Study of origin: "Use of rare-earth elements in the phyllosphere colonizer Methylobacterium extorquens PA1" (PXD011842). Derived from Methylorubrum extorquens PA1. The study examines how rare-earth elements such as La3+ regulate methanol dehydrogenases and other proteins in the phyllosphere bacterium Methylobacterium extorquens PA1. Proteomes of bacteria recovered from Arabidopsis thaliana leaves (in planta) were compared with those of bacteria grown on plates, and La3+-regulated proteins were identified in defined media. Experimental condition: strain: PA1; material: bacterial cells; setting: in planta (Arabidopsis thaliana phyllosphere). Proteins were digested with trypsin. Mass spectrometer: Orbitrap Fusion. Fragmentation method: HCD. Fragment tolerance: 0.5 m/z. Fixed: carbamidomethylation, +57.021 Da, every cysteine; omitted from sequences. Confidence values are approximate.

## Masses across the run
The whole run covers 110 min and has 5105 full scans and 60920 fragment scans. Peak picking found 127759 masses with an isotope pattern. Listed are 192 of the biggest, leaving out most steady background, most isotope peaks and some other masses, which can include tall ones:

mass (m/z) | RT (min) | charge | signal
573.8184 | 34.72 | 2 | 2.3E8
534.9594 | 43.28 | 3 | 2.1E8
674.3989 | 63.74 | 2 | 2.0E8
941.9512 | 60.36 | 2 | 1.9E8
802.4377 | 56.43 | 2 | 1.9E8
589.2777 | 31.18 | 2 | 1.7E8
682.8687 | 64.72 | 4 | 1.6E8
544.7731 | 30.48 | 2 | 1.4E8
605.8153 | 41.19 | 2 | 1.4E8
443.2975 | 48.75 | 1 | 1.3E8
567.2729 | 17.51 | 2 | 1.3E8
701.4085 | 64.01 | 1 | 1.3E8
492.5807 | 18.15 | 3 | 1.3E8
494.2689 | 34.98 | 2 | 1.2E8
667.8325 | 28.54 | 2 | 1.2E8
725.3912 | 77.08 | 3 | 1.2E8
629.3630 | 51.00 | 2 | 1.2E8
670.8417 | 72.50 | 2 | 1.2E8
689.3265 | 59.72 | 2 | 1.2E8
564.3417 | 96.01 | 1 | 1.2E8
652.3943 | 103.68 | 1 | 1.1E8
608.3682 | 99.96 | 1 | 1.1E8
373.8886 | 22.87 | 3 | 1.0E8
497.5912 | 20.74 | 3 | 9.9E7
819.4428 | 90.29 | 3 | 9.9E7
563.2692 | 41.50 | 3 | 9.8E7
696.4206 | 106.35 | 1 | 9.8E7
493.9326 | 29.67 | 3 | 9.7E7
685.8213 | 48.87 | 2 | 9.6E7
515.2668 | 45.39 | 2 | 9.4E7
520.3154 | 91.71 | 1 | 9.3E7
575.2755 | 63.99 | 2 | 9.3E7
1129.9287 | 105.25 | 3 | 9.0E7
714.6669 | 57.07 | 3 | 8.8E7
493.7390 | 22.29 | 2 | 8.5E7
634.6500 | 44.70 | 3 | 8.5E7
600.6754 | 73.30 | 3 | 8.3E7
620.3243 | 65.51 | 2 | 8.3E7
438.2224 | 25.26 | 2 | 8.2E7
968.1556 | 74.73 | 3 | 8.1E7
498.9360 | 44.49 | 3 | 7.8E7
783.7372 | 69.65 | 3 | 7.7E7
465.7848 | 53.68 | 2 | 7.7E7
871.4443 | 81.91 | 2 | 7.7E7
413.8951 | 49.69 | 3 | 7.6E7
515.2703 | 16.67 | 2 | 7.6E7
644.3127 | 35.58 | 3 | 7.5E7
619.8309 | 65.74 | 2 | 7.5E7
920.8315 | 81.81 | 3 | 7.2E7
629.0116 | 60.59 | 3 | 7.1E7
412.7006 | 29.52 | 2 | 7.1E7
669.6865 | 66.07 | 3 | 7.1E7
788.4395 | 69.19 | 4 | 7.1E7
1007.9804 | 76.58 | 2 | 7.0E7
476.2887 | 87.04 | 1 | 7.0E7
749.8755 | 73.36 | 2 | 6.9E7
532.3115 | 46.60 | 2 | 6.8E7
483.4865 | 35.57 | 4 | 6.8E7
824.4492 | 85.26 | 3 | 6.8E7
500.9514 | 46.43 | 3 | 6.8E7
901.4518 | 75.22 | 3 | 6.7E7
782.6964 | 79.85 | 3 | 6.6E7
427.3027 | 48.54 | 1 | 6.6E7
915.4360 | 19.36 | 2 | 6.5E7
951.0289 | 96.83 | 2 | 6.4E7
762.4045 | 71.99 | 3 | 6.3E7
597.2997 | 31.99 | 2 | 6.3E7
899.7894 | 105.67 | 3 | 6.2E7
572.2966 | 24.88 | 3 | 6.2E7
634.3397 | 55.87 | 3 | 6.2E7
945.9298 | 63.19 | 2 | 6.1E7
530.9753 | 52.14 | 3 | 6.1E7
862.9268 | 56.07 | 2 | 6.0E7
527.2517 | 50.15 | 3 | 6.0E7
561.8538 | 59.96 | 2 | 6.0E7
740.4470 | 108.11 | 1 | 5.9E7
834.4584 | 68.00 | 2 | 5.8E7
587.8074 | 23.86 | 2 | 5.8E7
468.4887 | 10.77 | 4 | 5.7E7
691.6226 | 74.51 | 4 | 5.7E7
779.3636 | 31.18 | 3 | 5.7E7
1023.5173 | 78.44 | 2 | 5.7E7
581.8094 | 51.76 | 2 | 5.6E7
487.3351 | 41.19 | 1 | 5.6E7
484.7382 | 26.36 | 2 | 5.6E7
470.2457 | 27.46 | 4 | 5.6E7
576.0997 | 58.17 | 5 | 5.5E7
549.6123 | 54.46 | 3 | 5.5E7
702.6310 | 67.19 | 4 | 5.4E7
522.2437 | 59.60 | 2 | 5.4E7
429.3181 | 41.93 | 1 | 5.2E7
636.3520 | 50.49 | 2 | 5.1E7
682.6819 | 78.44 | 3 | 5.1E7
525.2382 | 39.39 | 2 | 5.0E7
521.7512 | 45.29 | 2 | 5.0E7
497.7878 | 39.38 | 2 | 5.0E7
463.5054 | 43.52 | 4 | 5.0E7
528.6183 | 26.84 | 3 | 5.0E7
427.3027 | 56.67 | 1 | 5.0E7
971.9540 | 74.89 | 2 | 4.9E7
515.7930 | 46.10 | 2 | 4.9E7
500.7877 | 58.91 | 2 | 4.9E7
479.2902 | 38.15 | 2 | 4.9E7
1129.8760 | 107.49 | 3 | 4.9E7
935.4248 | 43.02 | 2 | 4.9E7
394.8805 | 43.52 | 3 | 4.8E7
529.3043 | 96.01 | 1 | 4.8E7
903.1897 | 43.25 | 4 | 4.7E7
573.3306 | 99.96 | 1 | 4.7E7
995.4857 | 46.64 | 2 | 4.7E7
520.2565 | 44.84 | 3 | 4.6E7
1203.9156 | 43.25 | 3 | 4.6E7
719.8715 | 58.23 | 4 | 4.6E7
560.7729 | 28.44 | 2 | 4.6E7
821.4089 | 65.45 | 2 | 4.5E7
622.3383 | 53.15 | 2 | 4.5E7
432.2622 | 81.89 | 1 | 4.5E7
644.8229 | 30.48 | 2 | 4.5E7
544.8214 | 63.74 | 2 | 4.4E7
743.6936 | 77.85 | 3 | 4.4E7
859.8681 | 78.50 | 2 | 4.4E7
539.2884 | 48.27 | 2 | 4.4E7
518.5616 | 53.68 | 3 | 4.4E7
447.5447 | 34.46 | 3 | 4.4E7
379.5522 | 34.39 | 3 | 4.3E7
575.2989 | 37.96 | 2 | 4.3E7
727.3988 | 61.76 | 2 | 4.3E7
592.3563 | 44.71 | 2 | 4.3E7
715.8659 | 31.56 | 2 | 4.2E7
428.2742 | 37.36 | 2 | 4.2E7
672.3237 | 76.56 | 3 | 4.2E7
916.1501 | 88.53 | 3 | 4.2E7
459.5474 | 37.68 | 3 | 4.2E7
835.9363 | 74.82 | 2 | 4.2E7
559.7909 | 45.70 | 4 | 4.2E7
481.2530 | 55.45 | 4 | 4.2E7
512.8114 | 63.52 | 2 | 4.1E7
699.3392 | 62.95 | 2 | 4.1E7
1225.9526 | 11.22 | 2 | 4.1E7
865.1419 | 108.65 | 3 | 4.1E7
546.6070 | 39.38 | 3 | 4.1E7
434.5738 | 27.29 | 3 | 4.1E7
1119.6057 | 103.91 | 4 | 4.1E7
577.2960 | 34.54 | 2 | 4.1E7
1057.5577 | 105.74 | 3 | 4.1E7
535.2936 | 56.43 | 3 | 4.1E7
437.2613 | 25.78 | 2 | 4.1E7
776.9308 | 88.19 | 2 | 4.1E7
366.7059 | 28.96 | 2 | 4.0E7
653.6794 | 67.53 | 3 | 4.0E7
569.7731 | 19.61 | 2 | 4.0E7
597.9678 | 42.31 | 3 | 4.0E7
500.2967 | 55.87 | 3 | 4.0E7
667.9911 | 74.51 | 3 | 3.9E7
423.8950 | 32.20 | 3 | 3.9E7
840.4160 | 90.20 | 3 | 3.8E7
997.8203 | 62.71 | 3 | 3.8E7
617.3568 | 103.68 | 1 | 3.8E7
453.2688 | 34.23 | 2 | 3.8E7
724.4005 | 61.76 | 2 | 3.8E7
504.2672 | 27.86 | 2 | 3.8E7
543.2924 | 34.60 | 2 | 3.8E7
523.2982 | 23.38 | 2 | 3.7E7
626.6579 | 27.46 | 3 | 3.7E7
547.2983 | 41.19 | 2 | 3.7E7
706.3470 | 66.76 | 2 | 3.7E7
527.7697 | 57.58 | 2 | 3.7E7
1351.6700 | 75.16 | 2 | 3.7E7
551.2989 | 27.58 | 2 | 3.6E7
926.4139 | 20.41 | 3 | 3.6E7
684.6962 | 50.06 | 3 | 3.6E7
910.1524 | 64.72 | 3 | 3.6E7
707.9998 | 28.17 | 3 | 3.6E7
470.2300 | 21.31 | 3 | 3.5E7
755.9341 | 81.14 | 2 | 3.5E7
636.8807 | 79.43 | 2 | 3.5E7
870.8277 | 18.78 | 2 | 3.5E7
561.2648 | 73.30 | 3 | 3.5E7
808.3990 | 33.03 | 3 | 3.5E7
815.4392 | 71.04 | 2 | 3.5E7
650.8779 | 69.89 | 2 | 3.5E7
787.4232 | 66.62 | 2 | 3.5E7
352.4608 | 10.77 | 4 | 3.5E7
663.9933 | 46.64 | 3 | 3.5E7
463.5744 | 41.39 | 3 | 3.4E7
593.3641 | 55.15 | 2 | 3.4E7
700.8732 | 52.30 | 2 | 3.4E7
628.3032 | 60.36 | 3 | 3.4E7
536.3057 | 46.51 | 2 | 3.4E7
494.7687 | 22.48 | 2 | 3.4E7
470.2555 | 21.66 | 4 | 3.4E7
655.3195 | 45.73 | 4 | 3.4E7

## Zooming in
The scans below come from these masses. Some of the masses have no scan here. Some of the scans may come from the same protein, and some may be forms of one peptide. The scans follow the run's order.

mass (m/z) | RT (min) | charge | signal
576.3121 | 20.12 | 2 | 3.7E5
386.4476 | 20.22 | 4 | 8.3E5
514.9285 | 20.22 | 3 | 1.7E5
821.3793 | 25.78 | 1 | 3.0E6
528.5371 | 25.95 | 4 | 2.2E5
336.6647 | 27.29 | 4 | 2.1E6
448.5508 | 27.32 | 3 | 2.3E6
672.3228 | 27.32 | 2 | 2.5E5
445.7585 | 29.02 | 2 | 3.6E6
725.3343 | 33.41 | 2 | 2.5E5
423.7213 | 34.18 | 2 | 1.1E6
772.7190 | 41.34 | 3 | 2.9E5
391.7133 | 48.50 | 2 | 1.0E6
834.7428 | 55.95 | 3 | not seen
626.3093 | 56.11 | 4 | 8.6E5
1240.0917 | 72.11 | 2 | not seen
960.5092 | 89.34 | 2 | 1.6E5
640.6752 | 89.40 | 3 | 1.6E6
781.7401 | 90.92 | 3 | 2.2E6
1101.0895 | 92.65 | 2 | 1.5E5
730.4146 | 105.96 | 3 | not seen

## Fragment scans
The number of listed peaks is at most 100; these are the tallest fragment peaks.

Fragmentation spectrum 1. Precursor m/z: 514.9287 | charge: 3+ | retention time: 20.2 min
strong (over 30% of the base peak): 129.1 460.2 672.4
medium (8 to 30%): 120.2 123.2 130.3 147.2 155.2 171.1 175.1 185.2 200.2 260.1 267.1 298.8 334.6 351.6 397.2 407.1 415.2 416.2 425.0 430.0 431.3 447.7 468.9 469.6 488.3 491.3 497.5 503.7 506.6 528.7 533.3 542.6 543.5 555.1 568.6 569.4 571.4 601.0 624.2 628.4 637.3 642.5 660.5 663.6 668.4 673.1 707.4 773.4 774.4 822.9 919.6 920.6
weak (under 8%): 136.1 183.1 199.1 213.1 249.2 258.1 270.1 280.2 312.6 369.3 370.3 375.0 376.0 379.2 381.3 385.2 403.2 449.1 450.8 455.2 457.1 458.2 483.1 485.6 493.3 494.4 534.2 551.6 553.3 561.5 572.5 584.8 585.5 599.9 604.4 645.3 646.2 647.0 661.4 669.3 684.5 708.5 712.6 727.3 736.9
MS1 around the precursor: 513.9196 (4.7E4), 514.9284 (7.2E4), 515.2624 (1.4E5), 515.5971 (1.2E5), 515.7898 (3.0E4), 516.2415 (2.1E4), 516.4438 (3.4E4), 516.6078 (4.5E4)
Match: AKGTEHPDYHFIK - secure
From: 50S ribosomal protein L31 (rpmE, A0A1S1P7M3, Methylorubrum extorquens)
Fragment annotation: F immonium = 120.2; y1-18 or b3(2+) = 129.1; Y immonium = 136.1; y1 = 147.2; b2-17 = 183.1; b2 = 200.2; y2 = 260.1; b6(2+) = 312.6; y3 = 407.1; y7(2+) = 460.2; b9-18(2+) or y12(3+) = 491.3; y8(2+) = 528.7; b6 = 624.2; b11(2+) = 642.5; y11(2+) = 672.4; y5 = 707.4; y7 = 919.6; y7 M+1 = 920.6

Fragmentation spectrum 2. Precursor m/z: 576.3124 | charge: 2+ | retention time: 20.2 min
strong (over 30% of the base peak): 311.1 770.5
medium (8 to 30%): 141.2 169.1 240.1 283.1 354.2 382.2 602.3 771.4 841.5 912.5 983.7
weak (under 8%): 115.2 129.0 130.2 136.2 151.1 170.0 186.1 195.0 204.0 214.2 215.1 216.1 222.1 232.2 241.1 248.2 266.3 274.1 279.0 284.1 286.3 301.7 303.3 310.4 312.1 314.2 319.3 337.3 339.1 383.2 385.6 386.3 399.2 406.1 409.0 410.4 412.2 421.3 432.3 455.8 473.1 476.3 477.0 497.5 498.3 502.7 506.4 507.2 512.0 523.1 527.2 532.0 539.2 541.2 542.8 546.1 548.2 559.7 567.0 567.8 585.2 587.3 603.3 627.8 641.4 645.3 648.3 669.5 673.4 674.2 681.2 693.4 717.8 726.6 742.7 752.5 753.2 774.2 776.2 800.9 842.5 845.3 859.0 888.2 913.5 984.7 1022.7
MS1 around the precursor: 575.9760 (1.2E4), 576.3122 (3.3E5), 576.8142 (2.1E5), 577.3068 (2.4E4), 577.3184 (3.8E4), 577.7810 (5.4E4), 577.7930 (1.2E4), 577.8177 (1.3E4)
Match: APAAAPAPTTAGR - secure
From: a variant or close relative of SGNH hydrolase-type esterase domain-containing protein (TK0001_2453, A0A2N9ANZ5, Methylorubrum extorquens)
Fragment annotation: a2 = 141.2; b2 = 169.1; y2-18 = 214.2; b3-18 = 222.1; b3 = 240.1; a4 = 283.1; y6(2+) = 301.7; b4 = 311.1; y7(2+) = 337.3; a5 = 354.2; b5 = 382.2; b5 M+1 = 383.2; y8(2+) = 385.6; y9(2+) = 421.3; y6-17 = 585.2; y6 = 602.3; y6 M+1 = 603.3; y7 = 673.4; y8-18 = 752.5; y8 = 770.5; y8 M+1 = 771.4; y9 = 841.5; y9 M+1 = 842.5; y10 = 912.5; y10 M+1 = 913.5

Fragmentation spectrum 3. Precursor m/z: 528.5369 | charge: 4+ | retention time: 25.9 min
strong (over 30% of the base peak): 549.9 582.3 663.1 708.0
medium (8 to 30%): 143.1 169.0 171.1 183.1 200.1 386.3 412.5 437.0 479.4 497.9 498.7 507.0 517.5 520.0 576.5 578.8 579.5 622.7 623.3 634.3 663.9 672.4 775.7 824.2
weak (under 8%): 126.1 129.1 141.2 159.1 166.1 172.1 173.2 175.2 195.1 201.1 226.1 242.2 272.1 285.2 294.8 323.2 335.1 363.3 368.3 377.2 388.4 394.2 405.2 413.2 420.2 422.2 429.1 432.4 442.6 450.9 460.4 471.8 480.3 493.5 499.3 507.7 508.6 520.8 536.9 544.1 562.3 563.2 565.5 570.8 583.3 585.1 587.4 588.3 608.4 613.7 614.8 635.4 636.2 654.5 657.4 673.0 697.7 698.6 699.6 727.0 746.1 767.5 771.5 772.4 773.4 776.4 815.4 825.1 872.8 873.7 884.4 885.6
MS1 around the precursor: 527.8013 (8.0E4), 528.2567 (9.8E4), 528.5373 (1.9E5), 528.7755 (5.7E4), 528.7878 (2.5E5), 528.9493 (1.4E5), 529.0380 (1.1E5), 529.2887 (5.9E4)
Match: AQPAPPPQPAPGYARPSRPR - secure
From: SGNH hydrolase-type esterase domain-containing protein (TK0001_2453, A0A2N9ANZ5, Methylorubrum extorquens)
Fragment annotation: y1 = 175.2; b2-17 = 183.1; b2 = 200.1; y2 = 272.1; b4 = 368.3; y10(3+) = 386.3; y15(3+) = 549.9; b6 = 562.3; y10(2+) = 578.8; y16(3+) = 582.3; y12(2+) = 663.1; b14(2+) = 672.4; y14(2+) = 775.7; y15(2+) = 824.2

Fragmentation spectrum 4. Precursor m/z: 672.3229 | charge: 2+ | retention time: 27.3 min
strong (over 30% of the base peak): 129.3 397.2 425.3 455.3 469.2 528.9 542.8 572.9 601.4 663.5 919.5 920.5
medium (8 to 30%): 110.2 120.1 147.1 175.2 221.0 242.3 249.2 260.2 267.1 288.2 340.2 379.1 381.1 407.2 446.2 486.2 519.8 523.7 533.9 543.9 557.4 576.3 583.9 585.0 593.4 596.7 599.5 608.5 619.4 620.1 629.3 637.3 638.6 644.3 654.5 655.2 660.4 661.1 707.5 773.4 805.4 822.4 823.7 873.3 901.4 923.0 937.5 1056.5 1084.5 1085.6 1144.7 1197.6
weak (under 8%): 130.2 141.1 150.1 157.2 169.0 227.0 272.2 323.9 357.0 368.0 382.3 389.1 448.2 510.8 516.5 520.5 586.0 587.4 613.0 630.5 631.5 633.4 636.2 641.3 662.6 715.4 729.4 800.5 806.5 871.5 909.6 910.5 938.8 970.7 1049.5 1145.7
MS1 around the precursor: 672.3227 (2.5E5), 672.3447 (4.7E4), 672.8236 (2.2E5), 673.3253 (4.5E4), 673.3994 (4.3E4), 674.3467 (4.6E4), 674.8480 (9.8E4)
Against scan 1, the neutral mass is about 199.13 Da lighter. Recurring here: that scan's y1, y5, y7 and y8(2+). Shifted by that mass, divided by the ion's charge: that scan's b6 to 425.3 (b4 here), b11(2+) to 542.8 (b9(2+) here).
Match: GTEHPDYHFIK - secure
From: 50S ribosomal protein L31 (rpmE, A0A1S1P7M3, Methylorubrum extorquens)
Fragment annotation: H immonium = 110.2; F immonium = 120.1; y1-18 = 129.3; b2-18 = 141.1; y1 = 147.1; y2-18 = 242.3; y2 or a3 = 260.2; b3 = 288.2; a4 = 397.2; b4-18 = 407.2; b4 = 425.3; b8(2+) = 469.2; y8(2+) = 528.9; b9(2+) = 542.8; y9(2+) = 593.4; b10(2+) = 599.5; b6-18 = 619.4; b6 = 637.3; p-18(2+) = 663.5; y5 = 707.5; b7 = 800.5; y6-17 = 805.4; y6-17 M+1 = 806.5; y6 = 822.4; y7 = 919.5; y7 M+1 = 920.5; b8 = 937.5; y8 = 1056.5; b9 = 1084.5; b9 M+1 = 1085.6; b10 = 1197.6

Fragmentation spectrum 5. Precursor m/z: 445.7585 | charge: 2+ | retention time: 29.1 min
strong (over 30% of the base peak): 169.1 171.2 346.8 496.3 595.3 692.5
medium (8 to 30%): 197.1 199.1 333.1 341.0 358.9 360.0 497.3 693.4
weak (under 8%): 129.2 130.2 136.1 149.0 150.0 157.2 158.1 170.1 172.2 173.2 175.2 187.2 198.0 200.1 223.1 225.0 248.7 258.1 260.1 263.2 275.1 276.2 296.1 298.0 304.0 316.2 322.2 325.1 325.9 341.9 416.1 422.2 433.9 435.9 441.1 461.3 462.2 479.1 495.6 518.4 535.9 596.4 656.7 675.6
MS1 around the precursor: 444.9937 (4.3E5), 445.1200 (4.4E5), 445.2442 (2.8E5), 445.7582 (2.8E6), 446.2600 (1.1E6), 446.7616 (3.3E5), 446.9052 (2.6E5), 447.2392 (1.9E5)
Match: VVPVYGTR - secure
From: Urease subunit alpha (ureC, B7KRY2, Methylorubrum extorquens)
Fragment annotation: a2 = 171.2; y1 = 175.2; b2 = 199.1; y2 = 276.2; y3 = 333.1; y6(2+) = 346.8; y4-17 = 479.1; y4 = 496.3; y4 M+1 = 497.3; y5 = 595.3; y5 M+1 = 596.4; y6 = 692.5; y6 M+1 = 693.4

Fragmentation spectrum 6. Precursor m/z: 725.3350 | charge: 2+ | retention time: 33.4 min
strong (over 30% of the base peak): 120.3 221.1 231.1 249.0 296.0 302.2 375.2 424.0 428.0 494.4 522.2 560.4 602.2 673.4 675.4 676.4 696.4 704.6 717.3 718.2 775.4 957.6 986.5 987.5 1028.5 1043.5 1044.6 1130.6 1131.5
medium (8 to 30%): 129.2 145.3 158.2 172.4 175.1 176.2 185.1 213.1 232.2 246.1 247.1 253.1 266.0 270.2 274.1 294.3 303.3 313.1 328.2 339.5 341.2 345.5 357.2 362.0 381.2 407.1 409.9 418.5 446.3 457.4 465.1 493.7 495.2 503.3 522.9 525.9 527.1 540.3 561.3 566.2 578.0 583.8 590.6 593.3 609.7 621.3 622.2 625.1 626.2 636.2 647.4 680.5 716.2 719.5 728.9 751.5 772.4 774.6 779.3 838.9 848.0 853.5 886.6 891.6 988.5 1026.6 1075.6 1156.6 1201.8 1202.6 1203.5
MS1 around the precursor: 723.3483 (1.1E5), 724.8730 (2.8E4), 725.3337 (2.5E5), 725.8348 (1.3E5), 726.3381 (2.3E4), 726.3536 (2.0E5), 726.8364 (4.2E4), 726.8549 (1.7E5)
Match: FTASGPDVDGQEAR - secure
From: SGNH hydrolase-type esterase domain-containing protein (TK0001_2453, A0A2N9ANZ5, Methylorubrum extorquens)
Fragment annotation: y1 = 175.1; a2 = 221.1; b2-18 = 231.1; y2 = 246.1; b2 = 249.0; b3-18 = 302.2; y3 = 375.2; b5-18 = 446.3; y4 = 503.3; y10(2+) = 522.2; y5 = 560.4; b6 = 561.3; y6 = 675.4; y7 = 774.6; b8 = 775.4; y9 = 986.5; y10 = 1043.5; b11 = 1075.6; y11 = 1130.6; y11 M+1 = 1131.5

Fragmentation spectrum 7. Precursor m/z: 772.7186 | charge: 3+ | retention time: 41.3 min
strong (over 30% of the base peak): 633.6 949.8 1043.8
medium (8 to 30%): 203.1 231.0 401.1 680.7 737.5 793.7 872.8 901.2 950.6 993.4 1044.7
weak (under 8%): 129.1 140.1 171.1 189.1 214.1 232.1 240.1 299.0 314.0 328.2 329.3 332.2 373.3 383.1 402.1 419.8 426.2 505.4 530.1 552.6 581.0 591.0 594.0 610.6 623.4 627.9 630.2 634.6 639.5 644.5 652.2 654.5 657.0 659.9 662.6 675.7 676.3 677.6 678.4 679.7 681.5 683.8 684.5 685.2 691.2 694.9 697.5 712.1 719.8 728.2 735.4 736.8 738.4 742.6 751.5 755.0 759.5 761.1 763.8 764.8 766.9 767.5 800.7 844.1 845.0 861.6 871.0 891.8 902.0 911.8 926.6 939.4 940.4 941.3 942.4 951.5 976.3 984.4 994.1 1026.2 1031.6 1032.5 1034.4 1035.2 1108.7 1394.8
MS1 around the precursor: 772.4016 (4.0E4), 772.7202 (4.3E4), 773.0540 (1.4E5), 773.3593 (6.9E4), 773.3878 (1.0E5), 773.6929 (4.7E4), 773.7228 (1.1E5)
Match: TETSPGGTLLTARPQEGDATGTR - secure
From: SGNH hydrolase-type esterase domain-containing protein (TK0001_2453, A0A2N9ANZ5, Methylorubrum extorquens)
Fragment annotation: a2 = 203.1; b2 = 231.0; b3 = 332.2; b4-18 = 401.1; b4-18 M+1 = 402.1; y5 = 505.4; b7 = 630.2; y19(3+) = 633.6; y13(2+) = 680.7; y14(2+) = 736.8; y15(2+) = 793.7; y16(2+) = 844.1; y17(2+) = 872.8; y18(2+) = 901.2; b10-18 = 939.4; y19(2+) = 949.8; y20(2+) = 993.4; y10 = 1031.6; y10 M+1 = 1032.5; y21(2+) = 1043.8

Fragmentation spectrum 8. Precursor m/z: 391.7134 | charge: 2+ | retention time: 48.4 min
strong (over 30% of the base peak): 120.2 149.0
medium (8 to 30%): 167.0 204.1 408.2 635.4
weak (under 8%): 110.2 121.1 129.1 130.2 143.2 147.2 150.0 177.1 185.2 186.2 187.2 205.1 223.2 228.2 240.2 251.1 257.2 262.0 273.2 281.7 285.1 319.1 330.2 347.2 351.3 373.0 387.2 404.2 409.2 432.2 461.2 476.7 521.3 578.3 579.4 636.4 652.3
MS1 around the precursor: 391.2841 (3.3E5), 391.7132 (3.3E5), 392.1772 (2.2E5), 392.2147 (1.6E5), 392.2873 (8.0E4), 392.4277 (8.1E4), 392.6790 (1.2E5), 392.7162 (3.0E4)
Match: FGGLGFGK - secure
From: 50S ribosomal protein L31 (rpmE, A0A1S1P7M3, Methylorubrum extorquens)
Fragment annotation: y1-18 = 129.1; a2 = 177.1; y2-18 = 186.2; y2 = 204.1; y3 = 351.3; y4 = 408.2; y4 M+1 = 409.2; y5 = 521.3; y6 = 578.3; y7 = 635.4

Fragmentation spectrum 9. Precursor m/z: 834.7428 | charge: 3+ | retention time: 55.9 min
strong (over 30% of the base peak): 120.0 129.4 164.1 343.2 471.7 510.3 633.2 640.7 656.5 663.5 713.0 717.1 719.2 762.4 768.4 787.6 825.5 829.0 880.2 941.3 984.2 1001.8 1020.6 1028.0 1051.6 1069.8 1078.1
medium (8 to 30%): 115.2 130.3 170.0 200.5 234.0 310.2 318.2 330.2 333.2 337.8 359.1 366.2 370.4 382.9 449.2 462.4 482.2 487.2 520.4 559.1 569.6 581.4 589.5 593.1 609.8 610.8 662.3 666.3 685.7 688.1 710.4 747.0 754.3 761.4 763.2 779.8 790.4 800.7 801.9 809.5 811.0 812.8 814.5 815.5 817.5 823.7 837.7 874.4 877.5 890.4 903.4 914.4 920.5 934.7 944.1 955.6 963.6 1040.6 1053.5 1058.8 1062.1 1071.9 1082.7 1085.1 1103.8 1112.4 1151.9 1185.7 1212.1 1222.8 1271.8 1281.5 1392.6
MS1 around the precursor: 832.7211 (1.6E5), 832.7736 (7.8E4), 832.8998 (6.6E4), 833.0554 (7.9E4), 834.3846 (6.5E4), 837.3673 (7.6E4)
Match: VTFTSHAAYEDGIVDRYELTSK - secure
From: Urease subunit alpha (ureC, B7KRY2, Methylorubrum extorquens)
Fragment annotation: F immonium = 120.0; y2 = 234.0; y3-17 = 318.2; b3-18 = 330.2; b4 = 449.2; y11(2+) or b12(2+) = 640.7; y17(3+) = 656.5; y19(3+) = 719.2; y20(3+) = 768.4; y21(3+) = 801.9; b8 = 815.5; p-18(3+) = 829.0; y15(2+) = 880.2; b17(2+) = 963.6; y17(2+) = 984.2; y19(2+) = 1078.1; y20(2+) = 1151.9; b13 = 1392.6

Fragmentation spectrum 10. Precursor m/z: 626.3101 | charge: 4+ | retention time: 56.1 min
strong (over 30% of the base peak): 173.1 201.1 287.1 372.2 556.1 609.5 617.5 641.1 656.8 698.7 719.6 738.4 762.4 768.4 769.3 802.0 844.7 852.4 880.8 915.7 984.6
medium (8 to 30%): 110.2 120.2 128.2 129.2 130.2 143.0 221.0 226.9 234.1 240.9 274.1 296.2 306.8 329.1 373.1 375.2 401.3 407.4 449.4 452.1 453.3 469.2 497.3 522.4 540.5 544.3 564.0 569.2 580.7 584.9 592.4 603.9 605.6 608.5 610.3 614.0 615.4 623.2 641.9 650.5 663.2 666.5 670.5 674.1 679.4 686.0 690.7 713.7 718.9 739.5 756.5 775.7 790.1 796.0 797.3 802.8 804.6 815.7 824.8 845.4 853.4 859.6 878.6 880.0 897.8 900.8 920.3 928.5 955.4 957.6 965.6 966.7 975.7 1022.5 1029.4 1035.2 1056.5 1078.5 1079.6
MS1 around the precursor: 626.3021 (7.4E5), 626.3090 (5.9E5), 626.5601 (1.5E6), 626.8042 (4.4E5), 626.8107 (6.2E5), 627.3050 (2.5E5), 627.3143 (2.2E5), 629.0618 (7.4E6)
The same neutral mass as scan 9, at another charge and at about the same time. Shared peaks include scan 9's y2, y15(2+), y20(3+) and y21(3+).
Match: VTFTSHAAYEDGIVDRYELTSK - secure
From: Urease subunit alpha (ureC, B7KRY2, Methylorubrum extorquens)
Fragment annotation: H immonium = 110.2; F immonium = 120.2; a2 = 173.1; b2 = 201.1; y2 = 234.1; y11(2+) = 641.1; y12(2+) = 698.7; y20(3+) = 768.4; y21(3+) = 802.0; y14(2+) = 844.7; y15(2+) = 880.0; y16(2+) = 915.7

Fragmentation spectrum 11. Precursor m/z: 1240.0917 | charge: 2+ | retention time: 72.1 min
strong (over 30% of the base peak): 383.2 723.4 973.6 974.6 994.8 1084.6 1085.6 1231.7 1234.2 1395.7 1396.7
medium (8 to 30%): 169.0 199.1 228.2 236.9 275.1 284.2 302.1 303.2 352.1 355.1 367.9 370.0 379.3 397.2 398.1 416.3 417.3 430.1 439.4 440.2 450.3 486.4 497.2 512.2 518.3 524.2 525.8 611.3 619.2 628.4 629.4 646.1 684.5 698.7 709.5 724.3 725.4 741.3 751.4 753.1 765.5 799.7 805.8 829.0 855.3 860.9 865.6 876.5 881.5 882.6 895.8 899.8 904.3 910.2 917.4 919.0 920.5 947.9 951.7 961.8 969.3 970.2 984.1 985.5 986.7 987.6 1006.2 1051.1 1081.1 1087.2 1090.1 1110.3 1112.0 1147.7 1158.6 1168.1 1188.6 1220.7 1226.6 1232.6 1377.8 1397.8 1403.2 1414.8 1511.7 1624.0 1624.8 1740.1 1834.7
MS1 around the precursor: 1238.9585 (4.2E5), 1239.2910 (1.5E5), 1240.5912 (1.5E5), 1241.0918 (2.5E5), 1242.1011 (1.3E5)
Match: EGDVLNLDIDPSTHPAWTGGEQK - secure
From: 50S ribosomal protein L31 (rpmE, A0A1S1P7M3, Methylorubrum extorquens)
Fragment annotation: b2-18 = 169.0; y2 = 275.1; b3-18 = 284.2; b3 = 302.1; b4-18 = 383.2; a5 = 486.4; y5 = 518.3; b6-17 = 611.3; y6 = 619.2; b6 = 628.4; y13(2+) = 698.7; b7-18 = 723.4; b7 = 741.3; y8 = 876.5; y9 = 973.6; y9 M+1 = 974.6; b10 = 1084.6; y13 = 1395.7; y13 M+1 = 1396.7; y15 = 1624.0; y15 M+1 = 1624.8

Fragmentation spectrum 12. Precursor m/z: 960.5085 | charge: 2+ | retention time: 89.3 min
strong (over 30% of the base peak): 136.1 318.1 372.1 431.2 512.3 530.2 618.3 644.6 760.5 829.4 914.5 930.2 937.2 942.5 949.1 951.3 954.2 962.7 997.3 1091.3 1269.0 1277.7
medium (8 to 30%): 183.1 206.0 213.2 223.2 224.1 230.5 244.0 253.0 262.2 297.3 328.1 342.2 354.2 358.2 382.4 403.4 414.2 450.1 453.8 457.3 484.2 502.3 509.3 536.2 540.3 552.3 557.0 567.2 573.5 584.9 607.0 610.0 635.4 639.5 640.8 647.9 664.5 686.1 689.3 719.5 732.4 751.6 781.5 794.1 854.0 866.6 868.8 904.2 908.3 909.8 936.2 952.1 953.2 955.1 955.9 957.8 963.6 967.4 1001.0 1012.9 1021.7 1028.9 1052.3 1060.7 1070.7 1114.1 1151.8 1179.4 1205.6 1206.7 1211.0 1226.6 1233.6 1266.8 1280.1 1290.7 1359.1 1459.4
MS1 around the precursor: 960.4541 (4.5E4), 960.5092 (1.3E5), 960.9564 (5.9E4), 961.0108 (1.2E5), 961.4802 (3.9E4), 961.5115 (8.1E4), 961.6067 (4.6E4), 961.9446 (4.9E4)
Match: MADLVLWEPAFFGAKPK - secure
From: Urease subunit alpha (ureC, B7KRY2, Methylorubrum extorquens)
Fragment annotation: y2 = 244.0; b3 = 318.1; y3-18 = 354.2; y3 = 372.1; b4 = 431.2; a5 = 502.3; b5-18 = 512.3; b5 = 530.2; y11(2+) = 639.5; b7 = 829.4; p-18(2+) = 951.3; y9 = 962.7; y9 M+1 = 963.6; y11 = 1277.7

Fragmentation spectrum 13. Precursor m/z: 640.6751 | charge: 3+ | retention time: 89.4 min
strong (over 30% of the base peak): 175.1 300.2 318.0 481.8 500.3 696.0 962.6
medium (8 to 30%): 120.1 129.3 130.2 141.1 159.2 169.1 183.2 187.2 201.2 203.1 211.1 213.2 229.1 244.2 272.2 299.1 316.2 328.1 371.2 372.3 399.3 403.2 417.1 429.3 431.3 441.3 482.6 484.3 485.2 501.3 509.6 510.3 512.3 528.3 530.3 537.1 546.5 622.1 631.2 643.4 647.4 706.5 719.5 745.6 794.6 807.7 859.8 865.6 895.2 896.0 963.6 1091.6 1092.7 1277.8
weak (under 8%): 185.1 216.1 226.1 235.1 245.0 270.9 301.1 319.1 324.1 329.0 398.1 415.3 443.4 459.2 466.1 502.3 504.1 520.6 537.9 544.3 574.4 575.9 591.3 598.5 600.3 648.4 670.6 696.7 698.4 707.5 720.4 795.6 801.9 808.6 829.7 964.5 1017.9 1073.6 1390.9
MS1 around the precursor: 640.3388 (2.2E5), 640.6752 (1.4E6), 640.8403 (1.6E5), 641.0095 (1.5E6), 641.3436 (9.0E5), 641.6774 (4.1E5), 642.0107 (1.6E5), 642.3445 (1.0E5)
Same neutral mass as scan 12, in a different charge state and at about the same time. The peaks in common include scan 12's b3, b4, b5, y2, y3, y9 and y11.
Match: MADLVLWEPAFFGAKPK - secure
From: Urease subunit alpha (ureC, B7KRY2, Methylorubrum extorquens)
Fragment annotation: F immonium = 120.1; W immonium = 159.2; a2 = 175.1; b2-18 = 185.1; b2 = 203.1; y2-18 = 226.1; y2 = 244.2; b3-18 = 300.2; b3 = 318.0; y6(2+) = 324.1; y3 = 372.3; b4 = 431.3; y4 = 443.4; y9(2+) = 481.8; y5 = 500.3; y5 M+1 = 501.3; b5-18 = 512.3; b9(2+) = 528.3; b5 = 530.3; y10(2+) = 546.5; b6 = 643.4; y6 = 647.4; y6 M+1 = 648.4; y12(2+) = 696.0; y13(2+) = 745.6; y7 = 794.6; y7 M+1 = 795.6; y14(2+) = 801.9; y15(2+) = 859.8; y8 = 865.6; y16(2+) = 895.2; y9 = 962.6; y9 M+1 = 963.6; y10-18 = 1073.6; y10 = 1091.6; y10 M+1 = 1092.7; y11 = 1277.8; y12 = 1390.9

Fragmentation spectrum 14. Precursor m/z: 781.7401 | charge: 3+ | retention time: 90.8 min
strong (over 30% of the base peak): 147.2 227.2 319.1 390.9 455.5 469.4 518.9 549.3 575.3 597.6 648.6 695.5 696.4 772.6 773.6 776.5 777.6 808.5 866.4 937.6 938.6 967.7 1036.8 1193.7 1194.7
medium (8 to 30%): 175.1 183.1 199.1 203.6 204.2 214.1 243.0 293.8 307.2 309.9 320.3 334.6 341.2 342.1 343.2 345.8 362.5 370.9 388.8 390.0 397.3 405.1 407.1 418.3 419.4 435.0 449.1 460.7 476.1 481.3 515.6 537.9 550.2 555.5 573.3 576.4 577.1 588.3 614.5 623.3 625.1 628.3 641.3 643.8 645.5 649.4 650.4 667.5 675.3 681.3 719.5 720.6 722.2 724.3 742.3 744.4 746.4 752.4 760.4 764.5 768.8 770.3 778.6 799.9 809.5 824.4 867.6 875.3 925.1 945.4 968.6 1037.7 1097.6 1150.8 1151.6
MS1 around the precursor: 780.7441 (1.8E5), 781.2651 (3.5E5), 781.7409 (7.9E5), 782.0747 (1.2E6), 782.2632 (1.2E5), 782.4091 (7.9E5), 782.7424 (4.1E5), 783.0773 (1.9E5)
Match: NDRLPVIEVNPETFAVMVDGK - secure
From: Urease subunit alpha (ureC, B7KRY2, Methylorubrum extorquens)
Fragment annotation: y1 = 147.2; y2 = 204.2; y3 = 319.1; b7(2+) = 405.1; y4 = 418.3; b8(2+) = 469.4; b4-18 = 481.3; b9(2+) = 518.9; y5 = 549.3; y11(2+) = 597.6; y6 = 648.6; y6 M+1 = 649.4; b6 = 695.5; b6 M+1 = 696.4; y7 = 719.5; b7 = 808.5; b7 M+1 = 809.5; y8 = 866.4; b8 = 937.6; b8 M+1 = 938.6; y9 = 967.7; y9 M+1 = 968.6; b9 = 1036.8; b9 M+1 = 1037.7; b10 = 1150.8; b10 M+1 = 1151.6; y11 = 1193.7

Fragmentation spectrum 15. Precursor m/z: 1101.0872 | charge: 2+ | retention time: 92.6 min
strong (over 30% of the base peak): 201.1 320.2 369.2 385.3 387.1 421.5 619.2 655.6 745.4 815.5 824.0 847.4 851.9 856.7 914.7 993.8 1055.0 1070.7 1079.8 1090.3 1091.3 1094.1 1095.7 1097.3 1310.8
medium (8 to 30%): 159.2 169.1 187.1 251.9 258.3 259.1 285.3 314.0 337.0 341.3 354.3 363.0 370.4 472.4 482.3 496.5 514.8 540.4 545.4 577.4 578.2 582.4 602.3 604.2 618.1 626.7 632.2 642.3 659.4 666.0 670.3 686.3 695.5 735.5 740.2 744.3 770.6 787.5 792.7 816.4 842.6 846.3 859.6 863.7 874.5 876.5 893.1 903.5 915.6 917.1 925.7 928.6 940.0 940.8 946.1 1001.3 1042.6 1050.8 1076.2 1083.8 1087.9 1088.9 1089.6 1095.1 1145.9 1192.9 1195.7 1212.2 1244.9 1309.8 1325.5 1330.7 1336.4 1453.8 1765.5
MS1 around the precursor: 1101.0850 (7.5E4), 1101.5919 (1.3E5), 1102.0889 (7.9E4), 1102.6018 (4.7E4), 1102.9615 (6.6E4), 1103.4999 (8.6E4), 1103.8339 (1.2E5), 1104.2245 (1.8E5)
Match: no peptide assigned

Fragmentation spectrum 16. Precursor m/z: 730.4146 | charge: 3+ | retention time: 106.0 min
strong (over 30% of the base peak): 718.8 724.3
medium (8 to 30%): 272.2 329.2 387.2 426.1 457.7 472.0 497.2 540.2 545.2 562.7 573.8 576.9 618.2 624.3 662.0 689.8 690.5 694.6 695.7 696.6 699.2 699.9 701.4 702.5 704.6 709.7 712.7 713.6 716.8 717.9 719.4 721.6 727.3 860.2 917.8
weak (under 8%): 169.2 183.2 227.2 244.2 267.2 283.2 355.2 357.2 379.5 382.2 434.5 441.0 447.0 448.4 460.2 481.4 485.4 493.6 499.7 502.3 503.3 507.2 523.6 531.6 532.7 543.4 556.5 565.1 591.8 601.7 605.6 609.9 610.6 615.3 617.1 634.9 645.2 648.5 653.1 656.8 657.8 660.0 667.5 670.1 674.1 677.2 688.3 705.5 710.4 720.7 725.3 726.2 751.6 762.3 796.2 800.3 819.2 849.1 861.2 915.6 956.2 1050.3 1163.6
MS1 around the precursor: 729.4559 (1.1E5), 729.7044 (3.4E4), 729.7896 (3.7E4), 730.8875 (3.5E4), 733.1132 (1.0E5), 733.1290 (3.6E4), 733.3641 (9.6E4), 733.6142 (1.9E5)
Match: (carb)-VTINPAIVAGVSHVIGSVEVGK - outside chance
From: Urease subunit alpha (ureC, B7KRY2, Methylorubrum extorquens), if the peptide is right
Fragment annotation: b2 = 244.2; a3 = 329.2; b3 = 357.2; b11(2+) or a5 = 540.2; y11(2+) = 556.5; y18(3+) = 573.8; y6 = 618.2; y14(2+) = 670.1; b14(2+) = 701.4; y15(2+) = 719.4; y18(2+) = 860.2

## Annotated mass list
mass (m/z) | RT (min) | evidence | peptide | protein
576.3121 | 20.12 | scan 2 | APAAAPAPTTAGR | a variant or close relative of SGNH hydrolase-type esterase domain-containing protein (A0A2N9ANZ5)
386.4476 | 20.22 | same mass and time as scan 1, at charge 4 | AKGTEHPDYHFIK | rpmE
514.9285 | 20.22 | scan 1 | AKGTEHPDYHFIK | rpmE
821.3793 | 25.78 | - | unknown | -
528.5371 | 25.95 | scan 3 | AQPAPPPQPAPGYARPSRPR | SGNH hydrolase-type esterase domain-containing protein (A0A2N9ANZ5)
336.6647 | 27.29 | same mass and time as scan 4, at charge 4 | GTEHPDYHFIK | rpmE
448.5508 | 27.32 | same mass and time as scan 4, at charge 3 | GTEHPDYHFIK | rpmE
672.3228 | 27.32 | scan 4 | GTEHPDYHFIK | rpmE
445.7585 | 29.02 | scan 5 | VVPVYGTR | ureC
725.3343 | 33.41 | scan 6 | FTASGPDVDGQEAR | SGNH hydrolase-type esterase domain-containing protein (A0A2N9ANZ5)
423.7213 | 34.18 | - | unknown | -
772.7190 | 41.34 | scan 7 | TETSPGGTLLTARPQEGDATGTR | SGNH hydrolase-type esterase domain-containing protein (A0A2N9ANZ5)
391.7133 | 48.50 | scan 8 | FGGLGFGK | rpmE
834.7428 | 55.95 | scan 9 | VTFTSHAAYEDGIVDRYELTSK | ureC
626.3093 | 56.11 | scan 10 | VTFTSHAAYEDGIVDRYELTSK | ureC
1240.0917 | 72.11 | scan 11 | EGDVLNLDIDPSTHPAWTGGEQK | rpmE
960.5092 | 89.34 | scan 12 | MADLVLWEPAFFGAKPK | ureC
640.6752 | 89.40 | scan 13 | MADLVLWEPAFFGAKPK | ureC
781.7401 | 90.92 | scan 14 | NDRLPVIEVNPETFAVMVDGK | ureC
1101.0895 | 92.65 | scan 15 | unknown | -
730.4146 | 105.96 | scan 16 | (carb)-VTINPAIVAGVSHVIGSVEVGK (only a guess) | ureC, if the peptide is right

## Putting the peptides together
- Scans 1, 4, 8 and 11: 4 peptides of 50S ribosomal protein L31 (rpmE, A0A1S1P7M3, Methylorubrum extorquens). These scans cover residues 9-21, 39-61 and 76-83 of its 84 residues.
- Scans 2, 3, 6 and 7: 4 peptides of SGNH hydrolase-type esterase domain-containing protein (TK0001_2453, A0A2N9ANZ5, Methylorubrum extorquens) or of its close relatives.
- Scans 5, 9, 10, 12, 13 and 14: 4 peptides of Urease subunit alpha (ureC, B7KRY2, Methylorubrum extorquens). These scans cover residues 434-450, 494-523 and 533-553 of its 572 residues. Scan 16 may belong here too.